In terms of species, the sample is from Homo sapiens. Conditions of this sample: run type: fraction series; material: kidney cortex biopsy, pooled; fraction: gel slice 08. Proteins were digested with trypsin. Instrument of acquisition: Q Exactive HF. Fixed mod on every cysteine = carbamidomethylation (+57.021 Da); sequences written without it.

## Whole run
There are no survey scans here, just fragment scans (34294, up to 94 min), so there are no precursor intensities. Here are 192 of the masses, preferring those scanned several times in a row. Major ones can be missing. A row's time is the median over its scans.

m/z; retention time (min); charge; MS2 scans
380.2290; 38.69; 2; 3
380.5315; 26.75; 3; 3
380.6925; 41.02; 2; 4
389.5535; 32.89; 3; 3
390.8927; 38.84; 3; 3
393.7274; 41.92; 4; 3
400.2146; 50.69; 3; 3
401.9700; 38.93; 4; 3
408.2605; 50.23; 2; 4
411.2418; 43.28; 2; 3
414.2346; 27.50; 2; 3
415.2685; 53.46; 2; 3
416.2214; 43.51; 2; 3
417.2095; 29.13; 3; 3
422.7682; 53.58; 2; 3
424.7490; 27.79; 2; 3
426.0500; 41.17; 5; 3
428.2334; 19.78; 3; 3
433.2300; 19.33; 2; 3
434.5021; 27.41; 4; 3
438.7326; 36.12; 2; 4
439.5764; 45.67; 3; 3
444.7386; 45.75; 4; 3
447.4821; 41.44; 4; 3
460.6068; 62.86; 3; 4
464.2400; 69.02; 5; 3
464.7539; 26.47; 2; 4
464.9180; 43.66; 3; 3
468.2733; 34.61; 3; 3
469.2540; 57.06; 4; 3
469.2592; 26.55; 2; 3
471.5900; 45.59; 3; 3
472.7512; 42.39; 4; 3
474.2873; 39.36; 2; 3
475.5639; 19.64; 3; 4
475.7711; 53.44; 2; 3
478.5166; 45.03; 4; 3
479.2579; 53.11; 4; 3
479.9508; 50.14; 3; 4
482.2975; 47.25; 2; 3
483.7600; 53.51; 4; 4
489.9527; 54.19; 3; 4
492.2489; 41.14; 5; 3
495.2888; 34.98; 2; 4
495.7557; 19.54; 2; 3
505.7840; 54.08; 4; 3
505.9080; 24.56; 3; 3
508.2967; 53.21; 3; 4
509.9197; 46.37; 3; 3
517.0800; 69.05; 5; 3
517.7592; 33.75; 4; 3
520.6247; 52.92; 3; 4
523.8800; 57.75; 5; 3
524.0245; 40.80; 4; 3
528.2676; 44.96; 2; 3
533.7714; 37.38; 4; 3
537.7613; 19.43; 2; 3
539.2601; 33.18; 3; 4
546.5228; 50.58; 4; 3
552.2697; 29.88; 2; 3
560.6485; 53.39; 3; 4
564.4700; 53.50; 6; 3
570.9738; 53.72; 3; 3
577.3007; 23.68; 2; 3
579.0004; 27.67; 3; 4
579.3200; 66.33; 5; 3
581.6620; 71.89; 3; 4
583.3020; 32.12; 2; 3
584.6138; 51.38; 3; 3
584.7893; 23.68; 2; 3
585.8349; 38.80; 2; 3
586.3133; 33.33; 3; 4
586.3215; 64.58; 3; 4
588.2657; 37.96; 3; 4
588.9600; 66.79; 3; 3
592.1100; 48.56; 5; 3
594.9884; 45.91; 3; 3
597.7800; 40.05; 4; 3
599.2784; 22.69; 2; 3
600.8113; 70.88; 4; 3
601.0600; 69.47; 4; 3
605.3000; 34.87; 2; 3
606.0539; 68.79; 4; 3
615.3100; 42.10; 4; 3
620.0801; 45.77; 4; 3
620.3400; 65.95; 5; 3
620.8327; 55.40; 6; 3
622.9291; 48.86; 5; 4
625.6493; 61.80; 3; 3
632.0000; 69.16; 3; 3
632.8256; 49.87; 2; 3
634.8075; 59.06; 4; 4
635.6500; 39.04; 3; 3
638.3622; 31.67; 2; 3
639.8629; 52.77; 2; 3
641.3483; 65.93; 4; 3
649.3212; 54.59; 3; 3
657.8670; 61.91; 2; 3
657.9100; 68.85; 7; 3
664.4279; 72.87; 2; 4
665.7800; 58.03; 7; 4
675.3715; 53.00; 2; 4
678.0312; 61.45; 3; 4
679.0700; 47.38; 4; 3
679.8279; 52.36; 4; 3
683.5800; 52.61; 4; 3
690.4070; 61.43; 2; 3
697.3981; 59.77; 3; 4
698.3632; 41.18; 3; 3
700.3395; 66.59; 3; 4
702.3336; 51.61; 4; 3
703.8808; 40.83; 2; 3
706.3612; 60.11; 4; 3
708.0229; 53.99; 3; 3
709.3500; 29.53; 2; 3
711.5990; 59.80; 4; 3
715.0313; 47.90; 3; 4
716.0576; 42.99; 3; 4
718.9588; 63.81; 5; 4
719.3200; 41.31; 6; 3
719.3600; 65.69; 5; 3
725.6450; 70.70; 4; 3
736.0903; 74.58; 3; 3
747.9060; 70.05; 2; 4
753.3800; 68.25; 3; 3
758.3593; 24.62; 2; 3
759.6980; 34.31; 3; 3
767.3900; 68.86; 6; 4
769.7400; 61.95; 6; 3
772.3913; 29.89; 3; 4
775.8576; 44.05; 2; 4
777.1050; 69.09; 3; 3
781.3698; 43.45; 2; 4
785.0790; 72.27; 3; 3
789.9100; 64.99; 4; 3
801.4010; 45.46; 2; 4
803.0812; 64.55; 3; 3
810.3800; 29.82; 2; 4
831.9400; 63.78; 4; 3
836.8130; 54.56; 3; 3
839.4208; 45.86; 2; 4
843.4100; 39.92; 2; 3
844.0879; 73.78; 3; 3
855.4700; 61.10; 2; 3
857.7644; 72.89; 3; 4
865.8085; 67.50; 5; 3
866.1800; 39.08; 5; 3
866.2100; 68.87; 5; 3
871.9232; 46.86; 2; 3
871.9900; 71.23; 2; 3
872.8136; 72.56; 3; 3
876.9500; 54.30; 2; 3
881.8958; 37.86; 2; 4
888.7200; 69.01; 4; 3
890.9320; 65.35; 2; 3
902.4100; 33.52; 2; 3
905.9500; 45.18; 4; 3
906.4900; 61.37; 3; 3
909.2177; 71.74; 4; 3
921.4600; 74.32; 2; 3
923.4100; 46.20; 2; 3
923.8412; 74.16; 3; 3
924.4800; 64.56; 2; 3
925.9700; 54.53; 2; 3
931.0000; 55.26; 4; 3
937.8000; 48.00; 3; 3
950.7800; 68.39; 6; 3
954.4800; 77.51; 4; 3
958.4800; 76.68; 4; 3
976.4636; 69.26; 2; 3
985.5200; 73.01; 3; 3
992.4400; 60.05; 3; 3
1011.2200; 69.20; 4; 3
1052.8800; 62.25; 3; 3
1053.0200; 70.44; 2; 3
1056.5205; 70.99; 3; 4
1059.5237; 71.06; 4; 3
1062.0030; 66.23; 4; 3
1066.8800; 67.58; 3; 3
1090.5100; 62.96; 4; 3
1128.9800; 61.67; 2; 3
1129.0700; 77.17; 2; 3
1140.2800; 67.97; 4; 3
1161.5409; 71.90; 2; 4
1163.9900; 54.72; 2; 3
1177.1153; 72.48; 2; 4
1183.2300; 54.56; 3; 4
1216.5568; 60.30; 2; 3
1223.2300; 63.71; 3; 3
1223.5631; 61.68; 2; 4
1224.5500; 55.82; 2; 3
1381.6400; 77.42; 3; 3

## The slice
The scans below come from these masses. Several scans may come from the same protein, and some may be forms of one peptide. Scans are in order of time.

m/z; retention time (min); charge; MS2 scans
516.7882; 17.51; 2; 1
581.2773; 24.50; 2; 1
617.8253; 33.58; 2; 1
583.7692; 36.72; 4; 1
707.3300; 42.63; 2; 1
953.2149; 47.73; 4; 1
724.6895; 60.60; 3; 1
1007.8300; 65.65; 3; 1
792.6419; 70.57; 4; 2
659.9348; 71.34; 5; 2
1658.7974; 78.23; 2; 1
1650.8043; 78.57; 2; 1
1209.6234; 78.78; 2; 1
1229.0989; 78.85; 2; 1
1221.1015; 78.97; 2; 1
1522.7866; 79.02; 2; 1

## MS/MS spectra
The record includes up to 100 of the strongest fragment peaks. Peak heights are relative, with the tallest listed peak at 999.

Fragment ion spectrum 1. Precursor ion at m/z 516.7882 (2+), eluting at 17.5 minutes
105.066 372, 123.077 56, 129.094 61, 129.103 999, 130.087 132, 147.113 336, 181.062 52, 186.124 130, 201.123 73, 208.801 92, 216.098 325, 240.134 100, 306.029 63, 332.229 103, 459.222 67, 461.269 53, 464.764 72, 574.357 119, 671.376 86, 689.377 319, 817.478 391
Peaks accounted for: y1 147.113 | y3 332.229 | y4 461.269 | y5 574.357 | y6 689.377 | y7 817.478 | b2 216.098 | b4 459.222 | y1-H2O 129.103 | y1-NH3 130.087 | y6-H2O 671.376 | y8-NH3++ 464.764 | int(GK) 186.124
Top candidate: SQKDIEGKK
Chance of being right: 0.99
Source protein: Dynamin-2 (DNM2, P50570)

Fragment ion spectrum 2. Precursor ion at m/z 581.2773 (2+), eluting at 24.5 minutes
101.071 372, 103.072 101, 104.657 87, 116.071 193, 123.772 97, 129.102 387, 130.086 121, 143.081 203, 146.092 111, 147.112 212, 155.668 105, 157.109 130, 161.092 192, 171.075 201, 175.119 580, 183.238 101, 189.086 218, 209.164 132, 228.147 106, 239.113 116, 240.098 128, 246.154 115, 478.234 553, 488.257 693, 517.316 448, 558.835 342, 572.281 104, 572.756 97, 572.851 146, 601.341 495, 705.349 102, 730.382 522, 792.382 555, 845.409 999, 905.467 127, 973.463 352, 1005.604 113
Peaks accounted for: y1 175.119 | y2 246.154 | y4 488.257 | y5 601.341 | y6 730.382 | y7 845.409 | y8 973.463 | b2 189.086 | y1-H2O 157.109 | y2-H2O 228.147 | y8-H2O++ 478.234 | b2-H2O 171.075 | a2 161.092 | precursor-NH3++ 572.756 | immonium Q 101.071
Top candidate: STQDEINQAR
Chance of being right: 0.99
Source protein: Epidermal growth factor receptor substrate 15-like 1 (EPS15L1, Q9UBC2)

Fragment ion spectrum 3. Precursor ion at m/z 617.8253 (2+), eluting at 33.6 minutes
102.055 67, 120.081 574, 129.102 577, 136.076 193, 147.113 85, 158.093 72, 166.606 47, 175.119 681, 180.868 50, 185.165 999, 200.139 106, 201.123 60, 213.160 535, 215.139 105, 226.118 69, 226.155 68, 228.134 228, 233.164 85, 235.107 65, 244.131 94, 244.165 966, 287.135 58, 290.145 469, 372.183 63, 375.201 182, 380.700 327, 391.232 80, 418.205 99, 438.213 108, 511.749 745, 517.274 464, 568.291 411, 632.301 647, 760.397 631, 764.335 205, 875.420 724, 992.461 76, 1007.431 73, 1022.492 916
Peaks accounted for: y1 175.119 | y3 418.205 | y4 517.274 | y5 632.301 | y6 760.397 | y6++ 380.700 | y7 875.420 | y7++ 438.213 | y8 1022.492 | y8++ 511.749 | y9++ 568.291 | b2 213.160 | y1-NH3 158.093 | y2-NH3 287.135 | a2 185.165 | int(DK) 244.131 | immonium E 102.055 | immonium F 120.081
Top candidate: VLFDKDVNER
Chance of being right: 0.99
Source protein: Signal transducer and activator of transcription 1-alpha/beta (STAT1, P42224)

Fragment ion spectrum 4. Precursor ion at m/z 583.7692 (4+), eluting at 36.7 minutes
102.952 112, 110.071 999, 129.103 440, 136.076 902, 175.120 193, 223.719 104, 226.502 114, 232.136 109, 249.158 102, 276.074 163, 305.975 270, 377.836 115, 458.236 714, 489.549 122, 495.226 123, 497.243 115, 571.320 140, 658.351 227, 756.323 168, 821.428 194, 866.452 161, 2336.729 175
Peaks accounted for: y1 175.120 | y2 232.136 | y4 458.236 | y5 571.320 | y6 658.351 | y7 821.428 | b13++ 756.323 | b4-H2O 497.243 | immonium H 110.071 | immonium Y 136.076
Top candidate: KDDRDASFHCAAHYSLPEGR
Chance of being right: 0.90
Source protein: Basal cell adhesion molecule (BCAM, P50895)

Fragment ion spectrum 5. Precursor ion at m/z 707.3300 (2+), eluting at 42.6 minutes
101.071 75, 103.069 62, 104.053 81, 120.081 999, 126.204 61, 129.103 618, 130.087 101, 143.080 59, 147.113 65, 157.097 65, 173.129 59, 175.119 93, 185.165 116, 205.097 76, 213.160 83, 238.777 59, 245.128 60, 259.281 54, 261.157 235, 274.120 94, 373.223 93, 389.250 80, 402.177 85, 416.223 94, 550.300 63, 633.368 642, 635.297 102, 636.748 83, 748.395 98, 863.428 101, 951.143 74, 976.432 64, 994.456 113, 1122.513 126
Peaks accounted for: y1 147.113 | y2 261.157 | y3 389.250 | y5 633.368 | y6 748.395 | y7 863.428 | y8 994.456 | y10 1122.513 | y11++ 635.297 | y1-H2O 129.103 | y1-NH3 130.087 | b3-H2O 274.120 | b5-H2O 402.177 | int(FG) 205.097 | int(PF) 245.128 | int(PFK) 373.223 | immonium M 104.053 | immonium F 120.081
Top candidate: GSFGAMDDPFKNK
Chance of being right: 0.99
Source protein: Epidermal growth factor receptor substrate 15-like 1 (EPS15L1, Q9UBC2)

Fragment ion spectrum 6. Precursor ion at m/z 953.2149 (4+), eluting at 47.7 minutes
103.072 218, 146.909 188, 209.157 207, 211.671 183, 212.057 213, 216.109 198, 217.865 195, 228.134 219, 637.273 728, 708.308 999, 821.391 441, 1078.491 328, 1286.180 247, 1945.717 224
Peaks accounted for: y5 637.273 | y6 708.308 | y7 821.391 | y9 1078.491 | b2 228.134
Top candidate: LNVFAKPEATEVSPNKGTLSVM(ox)EDSAQEIATCNSR
Chance of being right: 0.60
Source protein: Basal cell adhesion molecule (BCAM, P50895), if the peptide is right

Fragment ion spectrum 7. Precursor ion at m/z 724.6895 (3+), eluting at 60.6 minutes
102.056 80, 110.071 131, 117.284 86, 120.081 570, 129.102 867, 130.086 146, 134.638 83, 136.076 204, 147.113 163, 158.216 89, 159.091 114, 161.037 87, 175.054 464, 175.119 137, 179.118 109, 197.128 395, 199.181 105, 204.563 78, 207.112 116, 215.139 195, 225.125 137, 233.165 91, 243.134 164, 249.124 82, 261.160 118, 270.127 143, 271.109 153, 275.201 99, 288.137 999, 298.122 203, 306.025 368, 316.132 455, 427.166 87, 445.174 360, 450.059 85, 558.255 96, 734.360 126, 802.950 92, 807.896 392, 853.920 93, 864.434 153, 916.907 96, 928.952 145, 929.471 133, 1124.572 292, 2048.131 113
Peaks accounted for: -
Top candidate: none found

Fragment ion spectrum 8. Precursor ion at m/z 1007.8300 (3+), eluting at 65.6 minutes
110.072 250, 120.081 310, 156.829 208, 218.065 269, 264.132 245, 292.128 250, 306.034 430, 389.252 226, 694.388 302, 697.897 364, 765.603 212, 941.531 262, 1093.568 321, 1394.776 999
Peaks accounted for: y3 389.252 | y6 694.388 | y10 1093.568 | b2 292.128 | a2 264.132 | immonium H 110.072 | immonium F 120.081
Top candidate: QYLAQWLEKQDWEHAANDVSFATIR selected as M+2
Chance of being right: 0.55
Source protein: Signal transducer and activator of transcription 1-alpha/beta (STAT1, P42224), if the peptide is right

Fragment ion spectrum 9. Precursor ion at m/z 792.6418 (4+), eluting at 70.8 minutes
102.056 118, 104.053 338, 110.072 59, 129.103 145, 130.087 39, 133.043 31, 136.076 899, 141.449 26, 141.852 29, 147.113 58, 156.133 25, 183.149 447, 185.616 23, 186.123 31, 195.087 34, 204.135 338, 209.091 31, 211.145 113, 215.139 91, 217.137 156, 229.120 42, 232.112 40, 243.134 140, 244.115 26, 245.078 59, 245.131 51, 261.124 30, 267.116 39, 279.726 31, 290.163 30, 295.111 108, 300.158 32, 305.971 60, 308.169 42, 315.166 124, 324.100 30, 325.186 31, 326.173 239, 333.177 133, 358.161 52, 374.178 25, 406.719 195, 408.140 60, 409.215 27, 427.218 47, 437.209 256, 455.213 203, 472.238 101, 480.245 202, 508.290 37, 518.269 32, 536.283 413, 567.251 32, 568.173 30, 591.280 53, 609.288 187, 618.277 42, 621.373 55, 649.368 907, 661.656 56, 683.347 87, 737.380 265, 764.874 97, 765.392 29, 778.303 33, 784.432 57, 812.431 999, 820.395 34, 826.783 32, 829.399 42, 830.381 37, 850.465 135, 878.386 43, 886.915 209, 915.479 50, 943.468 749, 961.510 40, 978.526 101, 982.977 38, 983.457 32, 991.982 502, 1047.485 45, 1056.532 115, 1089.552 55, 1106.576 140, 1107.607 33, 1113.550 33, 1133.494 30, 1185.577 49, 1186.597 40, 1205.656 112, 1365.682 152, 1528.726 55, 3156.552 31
Peaks accounted for: y1 147.113 | y2 204.135 | y3 333.177 | y4 480.245 | y5 609.288 | y6 737.380 | y7 850.465 | y8 978.526 | y9 1106.576 | y10 1205.656 | y11 1365.682 | y11++ 683.347 | y12 1528.726 | y12++ 764.874 | y13++ 829.399 | y14++ 886.915 | y16++ 991.982 | y16+++ 661.656 | b2 195.087 | b3 308.169 | b4 437.209 | b5 536.283 | b6 649.368 | b6++ 325.186 | b7 812.431 | b7++ 406.719 | b8 943.468 | b8++ 472.238 | b14++ 820.395 | y1-H2O 129.103 | y1-NH3 130.087 | y2-H2O 186.123 | y3-H2O 315.166 | y4-NH3++ 232.112 | y5-H2O 591.280 | y8-NH3 961.510 | y9-NH3 1089.552 | y14-NH3++ 878.386 | y16-H2O++ 982.977 | y16-NH3++ 983.457 | y17-H2O++ 1047.485 | b3-H2O 290.163 | b5-H2O 518.269 | a5 508.290 | a6 621.373 | a7 784.432 | a8 915.479 | int(PI-CO) 183.149 | int(PI) 211.145 | int(LE-CO) 215.139 | int(MI-CO) 217.137 | int(EV) 229.120 | int(LE) 243.134 | int(DE) 245.078 | int(MI) 245.131 | int(YM-CO) 267.116 | int(YM) 295.111 | int(GLE) 300.158 | int(YC) 324.100 | int(PID) 326.173 | int(IDE) 358.161 | int(DEY) 408.140 | int(EPID) 455.213 | int(DEYC) 568.173 | int(PIDEY) 618.277 | int(PIDEYC) 778.303 | immonium E 102.056 | immonium M 104.053 | immonium H 110.072 | immonium C(cam) 133.043 | immonium Y 136.076
Top candidate: HGLEVIYMIEPIDEYCVQQLKEFEGK
Chance of being right: 0.99
Source protein: Heat shock protein HSP 90-alpha (HSP90AA1, P07900)

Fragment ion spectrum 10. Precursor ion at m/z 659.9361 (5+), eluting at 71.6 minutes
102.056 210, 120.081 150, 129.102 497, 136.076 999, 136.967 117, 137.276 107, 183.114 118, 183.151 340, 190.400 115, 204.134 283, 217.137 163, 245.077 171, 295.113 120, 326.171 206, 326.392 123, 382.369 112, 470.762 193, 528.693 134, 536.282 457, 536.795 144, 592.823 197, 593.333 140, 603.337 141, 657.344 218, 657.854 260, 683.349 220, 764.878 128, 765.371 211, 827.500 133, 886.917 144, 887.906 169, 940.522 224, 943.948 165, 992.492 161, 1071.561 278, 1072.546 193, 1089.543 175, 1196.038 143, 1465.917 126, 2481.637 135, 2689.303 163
Relative to scan 9, the neutral mass is about 128.11 Da heavier. Shared peaks include that scan's y2, y11++, y12++ and y14++. Moved by the same mass, divided by the ion's charge: scan 9's b7 to 940.522 (b8 here), b7++ to 470.762 (b8++ here), b8 to 1071.561 (b9 here), b8++ to 536.282 (b9++ here).
Peaks accounted for: y2 204.134 | y10++ 603.337 | y11++ 683.349 | y12++ 764.878 | y14++ 886.917 | b8 940.522 | b8++ 470.762 | b9 1071.561 | b9++ 536.282 | b10++ 592.823 | b11++ 657.344 | y1-H2O 129.102 | y9-NH3 1089.543 | int(DE) 245.077 | int(YM) 295.113 | int(PID) 326.171 | immonium E 102.056 | immonium F 120.081 | immonium Y 136.076
Top candidate: KHGLEVIYMIEPIDEYCVQQLKEFEGK
Chance of being right: 0.90
Source protein: Heat shock protein HSP 90-alpha (HSP90AA1, P07900)

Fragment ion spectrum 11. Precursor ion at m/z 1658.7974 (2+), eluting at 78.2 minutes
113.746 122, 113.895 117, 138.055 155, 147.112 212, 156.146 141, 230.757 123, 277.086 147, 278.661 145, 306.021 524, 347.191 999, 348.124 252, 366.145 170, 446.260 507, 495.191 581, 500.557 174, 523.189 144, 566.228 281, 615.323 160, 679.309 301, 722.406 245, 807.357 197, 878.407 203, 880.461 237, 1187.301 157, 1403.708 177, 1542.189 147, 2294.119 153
Peaks accounted for: y1 147.112 | y3 347.191 | y4 446.260 | y6 722.406 | y8 880.461 | y13 1403.708 | b3 366.145 | b4 495.191 | b5 566.228 | b6 679.309 | b7 807.357 | b8 878.407 | y21-NH3 2294.119 | int(M(ox)E) 277.086 | int(M(ox)EA) 348.124
Top candidate: AFM(ox)EALQAGADISM(ox)IGQFGVGFYSAYLVAEK
Chance of being right: 0.90
Source protein: Heat shock protein HSP 90-alpha (HSP90AA1, P07900) (or a close relative)

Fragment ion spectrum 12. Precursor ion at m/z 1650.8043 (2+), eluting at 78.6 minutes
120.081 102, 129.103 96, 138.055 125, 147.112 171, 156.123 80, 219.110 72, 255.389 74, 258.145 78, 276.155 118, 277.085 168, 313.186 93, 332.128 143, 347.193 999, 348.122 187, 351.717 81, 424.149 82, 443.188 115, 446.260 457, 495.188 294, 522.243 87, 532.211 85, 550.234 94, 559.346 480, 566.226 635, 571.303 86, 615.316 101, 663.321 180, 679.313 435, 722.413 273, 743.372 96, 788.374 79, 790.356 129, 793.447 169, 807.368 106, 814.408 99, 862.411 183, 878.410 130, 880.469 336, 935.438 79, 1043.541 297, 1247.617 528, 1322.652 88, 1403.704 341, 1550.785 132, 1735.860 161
Against scan 11, this peptide measures about 15.99 Da lighter. Recurring here: that scan's b7, b8, y1, y3, y4, y6, y8 and y13.
Peaks accounted for: y1 147.112 | y2 276.155 | y3 347.193 | y4 446.260 | y5 559.346 | y6 722.413 | y7 793.447 | y8 880.469 | y9 1043.541 | y11 1247.617 | y13 1403.704 | y14 1550.785 | y16 1735.860 | b2 219.110 | b4 495.188 | b5 566.226 | b6 679.313 | b7 807.368 | b8 878.410 | b9 935.438 | y1-H2O 129.103 | y2-H2O 258.145 | b6-CH4SO 615.316 | b7-CH4SO 743.372 | b7-NH3 790.356 | b8-CH4SO 814.408 | int(M(ox)E) 277.085 | int(ALQ) 313.186 | int(M(ox)EA) 348.122 | immonium F 120.081
Top candidate: AFM(ox)EALQAGADISMIGQFGVGFYSAYLVAEK
Chance of being right: 0.99
Source protein: Heat shock protein HSP 90-alpha (HSP90AA1, P07900) (or a close relative)

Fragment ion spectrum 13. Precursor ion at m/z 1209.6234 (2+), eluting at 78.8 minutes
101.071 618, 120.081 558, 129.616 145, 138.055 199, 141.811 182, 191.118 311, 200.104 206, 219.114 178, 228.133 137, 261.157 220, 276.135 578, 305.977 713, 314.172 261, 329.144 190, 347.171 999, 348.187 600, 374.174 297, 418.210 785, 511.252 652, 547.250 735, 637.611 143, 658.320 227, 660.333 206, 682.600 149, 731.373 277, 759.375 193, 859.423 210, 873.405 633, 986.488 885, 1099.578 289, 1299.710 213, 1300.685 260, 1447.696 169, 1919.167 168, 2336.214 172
Peaks accounted for: y2 261.157 | y3 348.187 | y4 511.252 | y5 658.320 | y6 759.375 | y7 873.405 | y8 986.488 | y9 1099.578 | y11 1299.710 | b2 219.114 | b3 347.171 | b4 418.210 | b5 547.250 | b6 660.333 | b7 731.373 | b8 859.423 | a2 191.118 | int(QA) 200.104 | int(IN) 228.133 | int(FQ) 276.135 | int(AEI) 314.172 | int(QAE) 329.144 | immonium Q 101.071 | immonium F 120.081
Top candidate: AFQAEIAQLM(ox)SLIINTFYSNK
Chance of being right: 0.99
Source protein: Heat shock protein HSP 90-alpha (HSP90AA1, P07900) (or a close relative)

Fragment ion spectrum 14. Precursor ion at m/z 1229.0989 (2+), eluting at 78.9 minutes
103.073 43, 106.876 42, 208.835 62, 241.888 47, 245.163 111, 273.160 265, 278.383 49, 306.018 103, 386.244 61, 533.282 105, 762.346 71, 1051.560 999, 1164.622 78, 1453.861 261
Peaks accounted for: y8 1051.560 | y9 1164.622 | b2 273.160 | b3 386.244 | b4 533.282 | b6 762.346 | a2 245.163
Top candidate: (+26)-VFIM(ox)DNCEELIPEYLNFIR
Chance of being right: 0.40
Source protein: Heat shock protein HSP 90-alpha (HSP90AA1, P07900), if the peptide is right

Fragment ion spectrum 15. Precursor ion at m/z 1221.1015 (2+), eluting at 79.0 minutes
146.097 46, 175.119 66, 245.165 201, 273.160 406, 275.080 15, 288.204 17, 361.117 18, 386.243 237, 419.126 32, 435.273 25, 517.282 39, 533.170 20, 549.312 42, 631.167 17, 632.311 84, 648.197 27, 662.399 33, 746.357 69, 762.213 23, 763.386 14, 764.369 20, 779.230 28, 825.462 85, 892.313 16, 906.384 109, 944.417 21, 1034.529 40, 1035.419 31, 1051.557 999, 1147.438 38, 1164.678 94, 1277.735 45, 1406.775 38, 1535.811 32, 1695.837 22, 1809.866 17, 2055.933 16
Peaks accounted for: y1 175.119 | y2 288.204 | y3 435.273 | y4 549.312 | y5 662.399 | y6 825.462 | y8 1051.557 | y10 1277.735 | y11 1406.775 | y12 1535.811 | y13 1695.837 | y14 1809.866 | y16 2055.933 | b2 273.160 | b3 386.243 | b4 517.282 | b5 632.311 | b6 746.357 | b7 906.384 | b8 1035.419 | y8-NH3 1034.529 | b9-NH3 1147.438 | a2 245.165 | int(NC) 275.080 | int(MDN) 361.117 | int(CEE) 419.126 | int(NCEE) 533.170
Top candidate: (+26)-VFIMDNCEELIPEYLNFIR
Chance of being right: 0.85
Source protein: Heat shock protein HSP 90-alpha (HSP90AA1, P07900)

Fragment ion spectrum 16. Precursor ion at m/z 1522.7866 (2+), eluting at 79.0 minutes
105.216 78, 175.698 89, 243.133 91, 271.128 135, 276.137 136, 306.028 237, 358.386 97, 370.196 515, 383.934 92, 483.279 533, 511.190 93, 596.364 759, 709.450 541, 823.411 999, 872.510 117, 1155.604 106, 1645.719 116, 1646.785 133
Peaks accounted for: y7 823.411 | b2 271.128 | b3 370.196 | b4 483.279 | b5 596.364 | b6 709.450 | b7 872.510 | a2 243.133
Top candidate: (ac)-DLVILLYETALLSSGFSLEDPQTHANR
Chance of being right: 0.40
Source protein: Heat shock protein HSP 90-alpha (HSP90AA1, P07900), if the peptide is right

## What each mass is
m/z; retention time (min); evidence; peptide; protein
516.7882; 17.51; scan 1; SQKDIEGKK; DNM2
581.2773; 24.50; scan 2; STQDEINQAR; EPS15L1
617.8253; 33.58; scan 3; VLFDKDVNER; STAT1
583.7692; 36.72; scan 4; KDDRDASFHCAAHYSLPEGR; BCAM
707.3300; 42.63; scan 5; GSFGAMDDPFKNK; EPS15L1
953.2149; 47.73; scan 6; LNVFAKPEATEVSPNKGTLSVM(ox)EDSAQEIATCNSR (uncertain); BCAM, if the peptide is right
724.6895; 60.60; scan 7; unassigned; -
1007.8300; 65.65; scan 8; QYLAQWLEKQDWEHAANDVSFATIR selected as M+2 (uncertain); STAT1, if the peptide is right
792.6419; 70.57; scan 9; HGLEVIYMIEPIDEYCVQQLKEFEGK; HSP90AA1
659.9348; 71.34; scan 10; KHGLEVIYMIEPIDEYCVQQLKEFEGK; HSP90AA1
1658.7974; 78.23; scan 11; AFM(ox)EALQAGADISM(ox)IGQFGVGFYSAYLVAEK; HSP90AA1 (or a close relative)
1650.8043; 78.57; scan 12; AFM(ox)EALQAGADISMIGQFGVGFYSAYLVAEK; HSP90AA1 (or a close relative)
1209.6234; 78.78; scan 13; AFQAEIAQLM(ox)SLIINTFYSNK; HSP90AA1 (or a close relative)
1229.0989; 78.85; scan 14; (+26)-VFIM(ox)DNCEELIPEYLNFIR (only a guess); HSP90AA1, if the peptide is right
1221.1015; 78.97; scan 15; (+26)-VFIMDNCEELIPEYLNFIR; HSP90AA1
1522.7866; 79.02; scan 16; (ac)-DLVILLYETALLSSGFSLEDPQTHANR (only a guess); HSP90AA1, if the peptide is right

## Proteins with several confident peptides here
- Scans 2 and 5: 2 peptides of Epidermal growth factor receptor substrate 15-like 1 (EPS15L1, Q9UBC2). These scans cover residues 535-544 and 592-604 of its 864 residues.
- Scans 9, 10, 11, 12, 13 and 15: 5 peptides of Heat shock protein HSP 90-alpha (HSP90AA1, P07900). These scans cover residues 21-41, 117-147, 368-386 and 513-539 of its 732 residues. 2 of the peptides could also come from a close relative. Scans 14 and 16 may belong here too.